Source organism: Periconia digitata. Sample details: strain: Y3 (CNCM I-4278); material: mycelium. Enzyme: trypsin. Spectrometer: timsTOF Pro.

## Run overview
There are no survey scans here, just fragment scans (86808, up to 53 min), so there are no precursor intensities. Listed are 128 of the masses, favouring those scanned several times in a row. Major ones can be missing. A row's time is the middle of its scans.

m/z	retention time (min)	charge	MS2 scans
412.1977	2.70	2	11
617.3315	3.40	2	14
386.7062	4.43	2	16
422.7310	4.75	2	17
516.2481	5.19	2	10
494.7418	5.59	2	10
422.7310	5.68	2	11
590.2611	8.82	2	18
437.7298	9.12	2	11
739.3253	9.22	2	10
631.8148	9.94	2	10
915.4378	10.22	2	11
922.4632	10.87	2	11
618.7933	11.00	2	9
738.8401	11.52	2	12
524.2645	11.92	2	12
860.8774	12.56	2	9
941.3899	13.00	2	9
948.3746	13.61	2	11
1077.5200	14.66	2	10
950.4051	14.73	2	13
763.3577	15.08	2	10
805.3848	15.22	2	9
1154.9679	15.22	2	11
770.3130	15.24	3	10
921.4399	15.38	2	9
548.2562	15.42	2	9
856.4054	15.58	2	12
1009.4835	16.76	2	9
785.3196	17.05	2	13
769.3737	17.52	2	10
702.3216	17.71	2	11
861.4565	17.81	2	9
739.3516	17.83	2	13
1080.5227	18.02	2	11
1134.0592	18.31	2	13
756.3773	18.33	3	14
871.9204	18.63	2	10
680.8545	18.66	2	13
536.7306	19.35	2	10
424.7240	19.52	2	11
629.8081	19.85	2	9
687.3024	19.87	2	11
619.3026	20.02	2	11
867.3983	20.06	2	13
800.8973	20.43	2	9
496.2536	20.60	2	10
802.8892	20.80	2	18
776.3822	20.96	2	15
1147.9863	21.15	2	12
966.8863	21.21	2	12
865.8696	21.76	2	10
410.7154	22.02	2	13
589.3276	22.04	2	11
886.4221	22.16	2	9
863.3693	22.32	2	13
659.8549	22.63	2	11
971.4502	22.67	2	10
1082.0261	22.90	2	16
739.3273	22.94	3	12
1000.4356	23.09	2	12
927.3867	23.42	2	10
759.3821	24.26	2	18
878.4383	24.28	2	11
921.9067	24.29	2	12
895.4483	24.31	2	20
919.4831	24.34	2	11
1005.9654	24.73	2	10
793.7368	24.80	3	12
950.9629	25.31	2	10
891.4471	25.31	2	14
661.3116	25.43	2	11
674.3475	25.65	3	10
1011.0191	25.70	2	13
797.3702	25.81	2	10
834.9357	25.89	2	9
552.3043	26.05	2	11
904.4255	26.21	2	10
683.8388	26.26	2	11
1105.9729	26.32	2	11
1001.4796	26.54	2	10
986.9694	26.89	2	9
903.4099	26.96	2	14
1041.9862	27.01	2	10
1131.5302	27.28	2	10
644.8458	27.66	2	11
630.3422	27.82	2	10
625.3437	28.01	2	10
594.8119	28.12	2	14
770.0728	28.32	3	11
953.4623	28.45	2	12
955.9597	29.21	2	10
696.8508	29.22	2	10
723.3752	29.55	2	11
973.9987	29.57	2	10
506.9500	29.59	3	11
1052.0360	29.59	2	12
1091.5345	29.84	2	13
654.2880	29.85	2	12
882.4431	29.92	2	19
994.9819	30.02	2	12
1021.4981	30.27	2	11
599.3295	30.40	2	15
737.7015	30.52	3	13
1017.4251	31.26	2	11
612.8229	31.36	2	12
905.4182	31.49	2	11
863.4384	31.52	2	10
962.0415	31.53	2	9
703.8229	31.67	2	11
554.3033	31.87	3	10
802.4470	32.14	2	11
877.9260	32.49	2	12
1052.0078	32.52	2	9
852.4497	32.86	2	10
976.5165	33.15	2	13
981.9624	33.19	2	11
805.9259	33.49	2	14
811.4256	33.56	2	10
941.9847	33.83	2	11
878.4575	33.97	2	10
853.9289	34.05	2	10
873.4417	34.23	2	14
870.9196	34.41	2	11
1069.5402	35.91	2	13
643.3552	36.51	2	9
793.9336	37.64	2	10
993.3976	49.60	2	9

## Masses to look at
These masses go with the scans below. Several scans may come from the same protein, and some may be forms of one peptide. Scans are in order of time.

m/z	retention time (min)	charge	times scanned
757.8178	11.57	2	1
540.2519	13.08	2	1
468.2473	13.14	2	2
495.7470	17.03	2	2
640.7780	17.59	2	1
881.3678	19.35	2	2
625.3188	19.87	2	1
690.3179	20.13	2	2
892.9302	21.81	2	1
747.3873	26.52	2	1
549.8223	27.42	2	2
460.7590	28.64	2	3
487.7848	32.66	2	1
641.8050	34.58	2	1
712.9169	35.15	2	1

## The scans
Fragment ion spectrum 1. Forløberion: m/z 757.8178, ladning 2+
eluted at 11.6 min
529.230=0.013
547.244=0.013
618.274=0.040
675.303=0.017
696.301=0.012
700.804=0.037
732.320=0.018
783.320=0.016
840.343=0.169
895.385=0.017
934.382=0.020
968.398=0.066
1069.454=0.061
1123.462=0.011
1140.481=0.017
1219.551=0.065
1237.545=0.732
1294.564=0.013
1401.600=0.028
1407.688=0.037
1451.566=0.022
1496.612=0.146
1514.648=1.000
Top hit: GGYPATQGYSNDER
Chance of being right: 0.99
Source protein: Amino acid permease/ SLC12A domain-containing protein (PDIGIT_LOCUS2117, A0A9W4XET0)
Identified fragments:
- 783.320: y6
- 840.343: y7
- 968.398: y8
- 1069.454: y9
- 1140.481: y10
- 1237.545: y11
- 700.804: y12(2+)
- 547.244: b6
- 675.303: b7
- 732.320: b8
- 895.385: b9
- 1123.462: y10-NH3
- 529.230: b6-H2O

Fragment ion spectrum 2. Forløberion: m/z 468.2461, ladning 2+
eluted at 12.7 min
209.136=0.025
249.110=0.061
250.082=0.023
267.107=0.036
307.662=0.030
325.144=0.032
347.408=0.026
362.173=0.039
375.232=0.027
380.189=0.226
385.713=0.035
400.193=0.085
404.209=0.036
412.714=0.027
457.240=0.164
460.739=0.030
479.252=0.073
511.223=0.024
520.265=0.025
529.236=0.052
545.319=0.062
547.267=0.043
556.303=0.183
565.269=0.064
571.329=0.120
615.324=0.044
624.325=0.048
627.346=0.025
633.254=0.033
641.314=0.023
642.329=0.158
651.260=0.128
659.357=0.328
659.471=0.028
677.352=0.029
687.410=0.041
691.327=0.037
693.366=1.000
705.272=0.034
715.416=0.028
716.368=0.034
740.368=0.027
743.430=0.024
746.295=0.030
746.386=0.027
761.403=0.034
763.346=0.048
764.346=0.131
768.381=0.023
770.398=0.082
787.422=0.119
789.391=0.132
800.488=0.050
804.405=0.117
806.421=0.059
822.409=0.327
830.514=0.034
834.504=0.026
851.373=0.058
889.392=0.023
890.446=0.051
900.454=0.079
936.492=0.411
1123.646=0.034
Top hit: no confident match

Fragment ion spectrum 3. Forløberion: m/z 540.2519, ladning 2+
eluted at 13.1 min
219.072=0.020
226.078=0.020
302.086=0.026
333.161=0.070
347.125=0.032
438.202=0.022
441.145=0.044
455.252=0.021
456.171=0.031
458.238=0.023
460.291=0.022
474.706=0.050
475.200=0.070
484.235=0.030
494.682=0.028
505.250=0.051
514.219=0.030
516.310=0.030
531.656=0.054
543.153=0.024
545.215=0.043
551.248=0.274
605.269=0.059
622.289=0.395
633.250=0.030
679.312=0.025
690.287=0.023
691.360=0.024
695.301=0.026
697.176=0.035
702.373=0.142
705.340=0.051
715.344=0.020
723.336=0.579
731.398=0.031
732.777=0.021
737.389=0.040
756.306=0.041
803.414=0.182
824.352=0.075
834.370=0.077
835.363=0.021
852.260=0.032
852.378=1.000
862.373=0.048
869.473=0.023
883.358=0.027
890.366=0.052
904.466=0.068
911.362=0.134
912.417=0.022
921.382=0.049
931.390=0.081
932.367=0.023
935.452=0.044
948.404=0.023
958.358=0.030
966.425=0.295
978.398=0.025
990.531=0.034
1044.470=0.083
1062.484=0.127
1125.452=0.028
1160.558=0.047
Top hit: LNETANFDR
Chance of being right: 0.99
Source protein: Uncharacterized protein (PDIGIT_LOCUS4887, A0A9W4UA32)
Identified fragments:
- 551.248: y4
- 622.289: y5
- 723.336: y6
- 852.378: y7
- 966.425: y8
- 605.269: y5-NH3
- 834.370: y7-H2O
- 948.404: y8-H2O
- 474.706: y8-H2O(2+)
- 475.200: y8-NH3(2+)

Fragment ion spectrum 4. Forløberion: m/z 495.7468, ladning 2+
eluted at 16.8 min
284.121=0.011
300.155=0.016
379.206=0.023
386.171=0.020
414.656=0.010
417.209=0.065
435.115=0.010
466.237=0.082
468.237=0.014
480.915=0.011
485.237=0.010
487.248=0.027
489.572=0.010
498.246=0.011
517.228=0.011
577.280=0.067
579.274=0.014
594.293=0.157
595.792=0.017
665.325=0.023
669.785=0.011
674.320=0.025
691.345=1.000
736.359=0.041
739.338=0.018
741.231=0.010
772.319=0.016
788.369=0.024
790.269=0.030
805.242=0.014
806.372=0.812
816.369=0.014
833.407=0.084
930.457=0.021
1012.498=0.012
Top hit: ALDPQSGFR
Chance of being right: 0.99
Source protein: Elongin-C (PDIGIT_LOCUS679, A0A9W4U3F5)
Identified fragments:
- 379.206: y3
- 466.237: y4
- 594.293: y5
- 691.345: y6
- 806.372: y7
- 300.155: b3
- 674.320: y6-NH3
- 788.369: y7-H2O

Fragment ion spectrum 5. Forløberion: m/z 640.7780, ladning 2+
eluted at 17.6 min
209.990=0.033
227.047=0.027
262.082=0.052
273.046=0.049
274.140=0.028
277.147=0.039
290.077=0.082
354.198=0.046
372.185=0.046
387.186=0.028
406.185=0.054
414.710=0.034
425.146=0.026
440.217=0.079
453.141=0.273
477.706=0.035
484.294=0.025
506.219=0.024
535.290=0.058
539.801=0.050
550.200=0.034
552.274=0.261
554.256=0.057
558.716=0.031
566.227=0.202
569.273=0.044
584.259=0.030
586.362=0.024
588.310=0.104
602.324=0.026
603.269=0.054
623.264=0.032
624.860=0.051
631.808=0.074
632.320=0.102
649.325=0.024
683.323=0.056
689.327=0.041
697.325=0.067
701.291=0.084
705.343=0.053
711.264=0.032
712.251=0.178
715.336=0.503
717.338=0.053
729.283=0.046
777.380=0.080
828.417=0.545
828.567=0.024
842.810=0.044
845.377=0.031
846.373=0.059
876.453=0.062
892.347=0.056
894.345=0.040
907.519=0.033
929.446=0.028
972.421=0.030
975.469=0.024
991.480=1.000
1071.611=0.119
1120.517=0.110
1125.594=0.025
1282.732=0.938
Top hit: C(+57.02)EYLYYNQK
Chance of being right: 0.99
Source protein: Elongin-C (PDIGIT_LOCUS679, A0A9W4U3F5)
Identified fragments:
- 552.274: y4
- 715.336: y5
- 828.417: y6
- 414.710: y6(2+)
- 991.480: y7
- 1120.517: y8
- 290.077: b2
- 453.141: b3
- 566.227: b4
- 729.283: b5
- 892.347: b6
- 372.185: y3-NH3
- 711.264: b5-H2O
- 262.082: a2
- 425.146: a3
- 701.291: a5
- 440.217: YLY internal
- 554.256: LYYN internal

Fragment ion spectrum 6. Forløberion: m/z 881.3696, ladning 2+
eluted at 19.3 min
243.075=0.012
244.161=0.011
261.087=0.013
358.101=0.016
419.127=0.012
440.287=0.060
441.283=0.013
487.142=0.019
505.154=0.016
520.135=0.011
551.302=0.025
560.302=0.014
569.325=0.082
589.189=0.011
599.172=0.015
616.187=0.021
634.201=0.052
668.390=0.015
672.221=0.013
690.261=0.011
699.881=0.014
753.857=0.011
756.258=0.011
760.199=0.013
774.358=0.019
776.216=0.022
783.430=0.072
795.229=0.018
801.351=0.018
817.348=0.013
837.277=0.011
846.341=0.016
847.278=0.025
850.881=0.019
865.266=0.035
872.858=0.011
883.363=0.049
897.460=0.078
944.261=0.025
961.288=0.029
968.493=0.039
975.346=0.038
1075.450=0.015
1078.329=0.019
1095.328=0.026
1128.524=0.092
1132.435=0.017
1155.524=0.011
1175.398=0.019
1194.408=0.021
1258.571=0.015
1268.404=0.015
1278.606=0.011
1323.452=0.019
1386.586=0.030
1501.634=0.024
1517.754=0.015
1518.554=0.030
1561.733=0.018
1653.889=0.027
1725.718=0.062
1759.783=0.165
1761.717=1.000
Top hit: EMDEEC(+57.02)ANDVEPVPK
Chance of being right: 0.99
Source protein: Amino acid permease/ SLC12A domain-containing protein (PDIGIT_LOCUS2117, A0A9W4XET0)
Identified fragments:
- 244.161: y2
- 440.287: y4
- 569.325: y5
- 668.390: y6
- 783.430: y7
- 897.460: y8
- 968.493: y9
- 1128.524: y10
- 1386.586: y12
- 1501.634: y13
- 261.087: b2
- 505.154: b4
- 634.201: b5
- 865.266: b7
- 1518.554: b13
- 243.075: b2-H2O
- 358.101: b3-H2O
- 487.142: b4-H2O
- 616.187: b5-H2O
- 776.216: b6-H2O
- 961.288: b8-H2O
- 1175.398: b10-H2O
- 872.858: precursor-NH3(2+)
- 1761.717: precursor

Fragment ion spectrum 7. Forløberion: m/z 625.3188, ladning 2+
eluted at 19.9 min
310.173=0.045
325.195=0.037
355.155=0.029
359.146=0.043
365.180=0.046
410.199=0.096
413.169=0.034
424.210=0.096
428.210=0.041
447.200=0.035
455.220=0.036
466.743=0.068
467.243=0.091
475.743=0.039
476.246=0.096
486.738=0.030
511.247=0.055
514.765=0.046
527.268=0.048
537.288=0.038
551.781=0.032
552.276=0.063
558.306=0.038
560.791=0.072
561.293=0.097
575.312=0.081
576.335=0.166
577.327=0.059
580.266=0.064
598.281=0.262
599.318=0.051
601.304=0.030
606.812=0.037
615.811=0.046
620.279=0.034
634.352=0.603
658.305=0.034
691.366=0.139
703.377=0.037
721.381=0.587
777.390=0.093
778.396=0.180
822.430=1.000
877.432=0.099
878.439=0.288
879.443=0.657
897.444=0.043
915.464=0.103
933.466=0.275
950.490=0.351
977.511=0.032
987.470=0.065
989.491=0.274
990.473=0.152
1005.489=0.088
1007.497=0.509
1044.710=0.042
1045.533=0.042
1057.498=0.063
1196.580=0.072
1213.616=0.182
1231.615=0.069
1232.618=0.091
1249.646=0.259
Top hit: EGLQTSPINYK
Chance of being right: 0.95
Source protein: Acetyl-CoA synthetase-like protein (PDIGIT_LOCUS9149, A0A9W4UIP9)
Identified fragments:
- 310.173: y2
- 424.210: y3
- 634.352: y5
- 721.381: y6
- 822.430: y7
- 950.490: y8
- 475.743: y8(2+)
- 560.791: y10(2+)
- 428.210: b4
- 703.377: y6-H2O
- 933.466: y8-NH3
- 466.743: y8-H2O(2+)
- 552.276: y10-NH3(2+)
- 410.199: b4-H2O
- 511.247: b5-H2O
- 598.281: b6-H2O
- 561.293: y10(2+)+i

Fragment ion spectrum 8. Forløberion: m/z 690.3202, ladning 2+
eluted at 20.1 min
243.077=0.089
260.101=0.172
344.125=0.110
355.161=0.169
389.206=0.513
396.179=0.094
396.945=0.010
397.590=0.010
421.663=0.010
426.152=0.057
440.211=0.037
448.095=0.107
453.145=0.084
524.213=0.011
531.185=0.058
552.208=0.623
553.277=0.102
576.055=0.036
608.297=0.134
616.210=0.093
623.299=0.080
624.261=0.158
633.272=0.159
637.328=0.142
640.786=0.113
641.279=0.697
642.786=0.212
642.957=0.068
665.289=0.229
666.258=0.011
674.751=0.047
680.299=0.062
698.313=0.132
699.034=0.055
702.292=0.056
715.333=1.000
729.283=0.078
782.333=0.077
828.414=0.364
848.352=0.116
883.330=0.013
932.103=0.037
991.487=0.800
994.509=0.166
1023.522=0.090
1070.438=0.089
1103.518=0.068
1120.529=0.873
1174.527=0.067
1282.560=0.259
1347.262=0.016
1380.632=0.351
Compared with scan 5, the neutral mass is about 99.08 Da heavier. Recurring here: scan 5's y5, y6, y7 and y8.
Top hit: VC(+57.02)EYLYYNQK
Chance of being right: 0.99
Source protein: Elongin-C (PDIGIT_LOCUS679, A0A9W4U3F5)
Identified fragments:
- 389.206: y3
- 715.333: y5
- 828.414: y6
- 991.487: y7
- 1120.529: y8
- 640.786: y9(2+)
- 260.101: b2
- 552.208: b4
- 665.289: b5
- 698.313: y5-NH3
- 1103.518: y8-NH3
- 524.213: a4
- 440.211: YLY internal

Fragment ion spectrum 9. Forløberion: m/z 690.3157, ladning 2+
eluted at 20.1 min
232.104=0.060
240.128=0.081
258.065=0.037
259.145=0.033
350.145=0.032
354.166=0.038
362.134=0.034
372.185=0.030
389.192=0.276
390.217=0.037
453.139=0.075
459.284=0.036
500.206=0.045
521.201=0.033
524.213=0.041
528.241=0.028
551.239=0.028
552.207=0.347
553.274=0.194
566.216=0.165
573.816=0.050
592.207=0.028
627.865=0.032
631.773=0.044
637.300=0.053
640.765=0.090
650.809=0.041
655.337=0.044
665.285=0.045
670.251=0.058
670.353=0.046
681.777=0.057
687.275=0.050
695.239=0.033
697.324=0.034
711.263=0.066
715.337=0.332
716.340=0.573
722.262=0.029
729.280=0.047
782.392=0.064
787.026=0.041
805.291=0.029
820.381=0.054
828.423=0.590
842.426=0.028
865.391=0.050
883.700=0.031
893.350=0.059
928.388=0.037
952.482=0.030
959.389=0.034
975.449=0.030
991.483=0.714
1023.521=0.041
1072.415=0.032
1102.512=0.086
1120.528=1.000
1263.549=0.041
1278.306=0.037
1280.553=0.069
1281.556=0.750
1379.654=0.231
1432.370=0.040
The same precursor as scan 8 and at about the same time. Recurring here: scan 8's b4, b5, y5, y6, y7 and y8.
Top hit: VC(+57.02)EYLYYNQK
Chance of being right: 0.99
Source protein: Elongin-C (PDIGIT_LOCUS679, A0A9W4U3F5)
Identified fragments:
- 715.337: y5
- 828.423: y6
- 991.483: y7
- 1120.528: y8
- 1280.553: y9
- 552.207: b4
- 665.285: b5
- 372.185: y3-NH3
- 1102.512: y8-H2O
- 1263.549: y9-NH3
- 631.773: y9-H2O(2+)
- 524.213: a4
- 637.300: a5
- 453.139: C(+57.02)EY internal

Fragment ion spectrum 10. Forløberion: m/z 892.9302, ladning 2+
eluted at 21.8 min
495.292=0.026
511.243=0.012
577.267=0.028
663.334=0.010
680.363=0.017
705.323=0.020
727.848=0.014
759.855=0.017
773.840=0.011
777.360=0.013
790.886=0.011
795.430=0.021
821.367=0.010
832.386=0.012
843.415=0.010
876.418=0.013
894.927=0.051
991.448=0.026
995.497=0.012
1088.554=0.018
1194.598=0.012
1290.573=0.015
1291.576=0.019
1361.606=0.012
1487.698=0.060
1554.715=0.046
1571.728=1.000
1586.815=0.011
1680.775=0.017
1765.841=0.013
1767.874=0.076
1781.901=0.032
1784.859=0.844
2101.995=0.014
Top hit: NVPLAGQNSAQQDWTR
Chance of being right: 0.90
Source protein: Acetyl-CoA synthetase-like protein (PDIGIT_LOCUS9149, A0A9W4UIP9)
Identified fragments:
- 577.267: y4
- 705.323: y5
- 991.448: y8
- 1290.573: y11
- 1361.606: y12
- 1571.728: y14
- 495.292: b5
- 680.363: b7
- 1554.715: y14-NH3
- 777.360: y14-H2O(2+)
- 663.334: b7-NH3
- 1784.859: precursor
- 1291.576: y11+i

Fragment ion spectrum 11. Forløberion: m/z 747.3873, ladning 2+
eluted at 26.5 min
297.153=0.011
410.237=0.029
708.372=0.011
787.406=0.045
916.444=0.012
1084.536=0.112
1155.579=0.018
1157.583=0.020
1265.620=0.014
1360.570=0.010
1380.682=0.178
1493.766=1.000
Top hit: IPQAPAEPSMPLSR
Chance of being right: 0.90
Source protein: LIM-domain binding protein-domain-containing protein (PDIGIT_LOCUS1285, A0A9W4U3S5)
Identified fragments:
- 787.406: y7
- 916.444: y8
- 1084.536: y10
- 1155.579: y11
- 1380.682: y13
- 410.237: b4
- 1265.620: y12-H2O
- 1493.766: precursor
- 297.153: PQA internal

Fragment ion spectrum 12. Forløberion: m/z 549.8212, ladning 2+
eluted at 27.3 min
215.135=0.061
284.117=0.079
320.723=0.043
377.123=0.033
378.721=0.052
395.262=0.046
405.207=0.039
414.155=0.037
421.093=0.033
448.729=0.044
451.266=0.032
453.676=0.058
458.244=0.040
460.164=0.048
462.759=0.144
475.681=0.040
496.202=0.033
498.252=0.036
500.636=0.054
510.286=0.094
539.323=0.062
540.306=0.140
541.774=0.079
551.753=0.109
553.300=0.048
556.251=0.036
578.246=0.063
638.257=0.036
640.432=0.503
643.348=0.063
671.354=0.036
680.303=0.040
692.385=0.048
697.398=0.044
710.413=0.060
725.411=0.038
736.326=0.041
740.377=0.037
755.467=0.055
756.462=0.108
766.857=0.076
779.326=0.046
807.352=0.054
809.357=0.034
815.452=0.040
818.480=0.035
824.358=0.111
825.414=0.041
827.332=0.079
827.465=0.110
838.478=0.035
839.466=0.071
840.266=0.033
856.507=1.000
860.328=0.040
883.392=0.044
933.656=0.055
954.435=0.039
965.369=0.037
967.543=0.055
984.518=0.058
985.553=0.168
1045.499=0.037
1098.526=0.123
Top hit: LETDPAILVK
Chance of being right: 0.99
Source protein: Phosphopantothenate-cysteine ligase (PDIGIT_LOCUS8950, A0A9W4UIY6)
Identified fragments:
- 640.432: y6
- 320.723: y6(2+)
- 755.467: y7
- 856.507: y8
- 985.553: y9
- 556.251: b5
- 740.377: b7
- 839.466: y8-NH3
- 967.543: y9-H2O
- 215.135: a2
- 395.262: PAIL internal

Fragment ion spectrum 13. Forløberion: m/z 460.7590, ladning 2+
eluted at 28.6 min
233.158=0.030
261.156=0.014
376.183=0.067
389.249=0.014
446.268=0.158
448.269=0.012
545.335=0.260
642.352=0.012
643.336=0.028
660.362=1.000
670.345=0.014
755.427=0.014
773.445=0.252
Top hit: FIDEIRK
Chance of being right: 0.65
Identified fragments:
- 545.335: y4
- 660.362: y5
- 773.445: y6
- 261.156: b2
- 376.183: b3
- 642.352: y5-H2O
- 643.336: y5-NH3
- 755.427: y6-H2O

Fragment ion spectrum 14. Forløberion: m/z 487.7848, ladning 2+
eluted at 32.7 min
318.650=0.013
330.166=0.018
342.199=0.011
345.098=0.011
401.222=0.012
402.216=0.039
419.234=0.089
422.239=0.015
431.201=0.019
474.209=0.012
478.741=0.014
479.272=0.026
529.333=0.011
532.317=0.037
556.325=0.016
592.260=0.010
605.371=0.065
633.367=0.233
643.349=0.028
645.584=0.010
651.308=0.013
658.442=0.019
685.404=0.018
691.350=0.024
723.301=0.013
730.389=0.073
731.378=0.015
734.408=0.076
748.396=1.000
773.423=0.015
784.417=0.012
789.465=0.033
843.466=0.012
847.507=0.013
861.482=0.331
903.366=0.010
Top hit: LLDTLPFR
Chance of being right: 0.99
Source protein: Amino acid permease/ SLC12A domain-containing protein (PDIGIT_LOCUS2117, A0A9W4XET0)
Identified fragments:
- 419.234: y3
- 532.317: y4
- 633.367: y5
- 748.396: y6
- 861.482: y7
- 342.199: b3
- 556.325: b5
- 402.216: y3-NH3
- 730.389: y6-H2O
- 731.378: y6-NH3
- 843.466: y7-H2O
- 422.239: y7-H2O(2+)
- 479.272: precursor-NH3(2+)

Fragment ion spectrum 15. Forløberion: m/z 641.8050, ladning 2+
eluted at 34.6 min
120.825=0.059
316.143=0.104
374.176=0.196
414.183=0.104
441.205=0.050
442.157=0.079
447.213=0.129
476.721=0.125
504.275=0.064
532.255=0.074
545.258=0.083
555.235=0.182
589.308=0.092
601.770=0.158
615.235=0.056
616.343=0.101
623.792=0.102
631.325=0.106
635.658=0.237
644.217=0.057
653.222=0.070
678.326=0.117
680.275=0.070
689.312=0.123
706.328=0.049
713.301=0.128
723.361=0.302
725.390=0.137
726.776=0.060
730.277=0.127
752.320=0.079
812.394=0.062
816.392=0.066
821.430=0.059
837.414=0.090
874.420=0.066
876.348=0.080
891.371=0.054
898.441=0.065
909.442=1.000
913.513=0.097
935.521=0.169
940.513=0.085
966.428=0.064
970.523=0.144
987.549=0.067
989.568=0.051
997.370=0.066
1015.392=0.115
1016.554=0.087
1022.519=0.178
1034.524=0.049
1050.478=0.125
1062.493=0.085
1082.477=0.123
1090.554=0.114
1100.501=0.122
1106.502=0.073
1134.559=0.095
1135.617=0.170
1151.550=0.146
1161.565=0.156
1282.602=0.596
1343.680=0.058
Top hit: MEIWQDFVSK
Chance of being right: 0.35
Source protein: LIM-domain binding protein-domain-containing protein (PDIGIT_LOCUS1285, A0A9W4U3S5), if the peptide is right
Identified fragments:
- 723.361: y6
- 909.442: y7
- 1022.519: y8
- 374.176: b3
- 706.328: y6-NH3
- 1134.559: y9-NH3

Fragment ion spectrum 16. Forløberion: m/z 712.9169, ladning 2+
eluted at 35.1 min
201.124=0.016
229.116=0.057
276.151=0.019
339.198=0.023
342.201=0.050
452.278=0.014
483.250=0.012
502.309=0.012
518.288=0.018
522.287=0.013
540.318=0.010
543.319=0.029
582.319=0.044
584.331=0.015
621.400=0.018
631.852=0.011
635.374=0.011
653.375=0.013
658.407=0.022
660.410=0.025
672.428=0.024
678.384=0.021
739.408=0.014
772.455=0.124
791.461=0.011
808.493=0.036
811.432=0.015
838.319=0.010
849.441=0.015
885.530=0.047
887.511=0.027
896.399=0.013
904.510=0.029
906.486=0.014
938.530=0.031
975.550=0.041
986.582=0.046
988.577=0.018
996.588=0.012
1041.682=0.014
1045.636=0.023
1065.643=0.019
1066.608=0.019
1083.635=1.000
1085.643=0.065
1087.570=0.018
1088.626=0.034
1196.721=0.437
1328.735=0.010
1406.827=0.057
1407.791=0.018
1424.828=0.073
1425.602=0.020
Top hit: VELPTINGVILEK
Chance of being right: 0.99
Source protein: Elongin-C (PDIGIT_LOCUS679, A0A9W4U3F5)
Identified fragments:
- 276.151: y2
- 658.407: y6
- 772.455: y7
- 885.530: y8
- 986.582: y9
- 1083.635: y10
- 1196.721: y11
- 229.116: b2
- 342.201: b3
- 653.375: b6
- 1065.643: y10-H2O
- 1066.608: y10-NH3
- 522.287: b5-H2O
- 635.374: b6-H2O
- 906.486: b9-NH3
- 201.124: a2
- 1424.828: precursor
- 483.250: PTING internal
- 582.319: PTINGV internal

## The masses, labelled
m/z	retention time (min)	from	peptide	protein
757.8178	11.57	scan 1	GGYPATQGYSNDER	Amino acid permease/ SLC12A domain-containing protein (A0A9W4XET0)
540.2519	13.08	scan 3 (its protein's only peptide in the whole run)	LNETANFDR	Uncharacterized protein (A0A9W4UA32) (rests on one peptide)
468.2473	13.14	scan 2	not assigned	-
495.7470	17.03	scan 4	ALDPQSGFR	Elongin-C (A0A9W4U3F5)
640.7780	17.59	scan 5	C(+57.02)EYLYYNQK	Elongin-C (A0A9W4U3F5)
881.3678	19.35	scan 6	EMDEEC(+57.02)ANDVEPVPK	Amino acid permease/ SLC12A domain-containing protein (A0A9W4XET0)
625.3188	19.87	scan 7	EGLQTSPINYK	Acetyl-CoA synthetase-like protein (A0A9W4UIP9)
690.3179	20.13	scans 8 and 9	VC(+57.02)EYLYYNQK	Elongin-C (A0A9W4U3F5)
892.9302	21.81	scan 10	NVPLAGQNSAQQDWTR	Acetyl-CoA synthetase-like protein (A0A9W4UIP9)
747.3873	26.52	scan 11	IPQAPAEPSMPLSR	LIM-domain binding protein-domain-containing protein (A0A9W4U3S5)
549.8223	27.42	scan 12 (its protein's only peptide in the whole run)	LETDPAILVK	Phosphopantothenate-cysteine ligase (A0A9W4UIY6) (rests on one peptide)
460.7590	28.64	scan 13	FIDEIRK (uncertain)	-
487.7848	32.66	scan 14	LLDTLPFR	Amino acid permease/ SLC12A domain-containing protein (A0A9W4XET0)
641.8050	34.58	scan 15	MEIWQDFVSK (only a guess)	LIM-domain binding protein-domain-containing protein (A0A9W4U3S5), if the peptide is right
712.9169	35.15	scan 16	VELPTINGVILEK	Elongin-C (A0A9W4U3F5)

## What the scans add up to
- Scans 1, 6 and 14: 3 peptides of Amino acid permease/ SLC12A domain-containing protein (PDIGIT_LOCUS2117, A0A9W4XET0). These scans cover residues 9-22, 442-449 and 524-538 of its 549 residues.
- Scans 4, 5, 8, 9 and 16: 4 peptides of Elongin-C (PDIGIT_LOCUS679, A0A9W4U3F5). These scans cover residues 36-44 and 51-73 of its 155 residues.
- Scans 7 and 10: 2 peptides of Acetyl-CoA synthetase-like protein (PDIGIT_LOCUS9149, A0A9W4UIP9). These scans cover residues 171-181 and 474-489 of its 632 residues.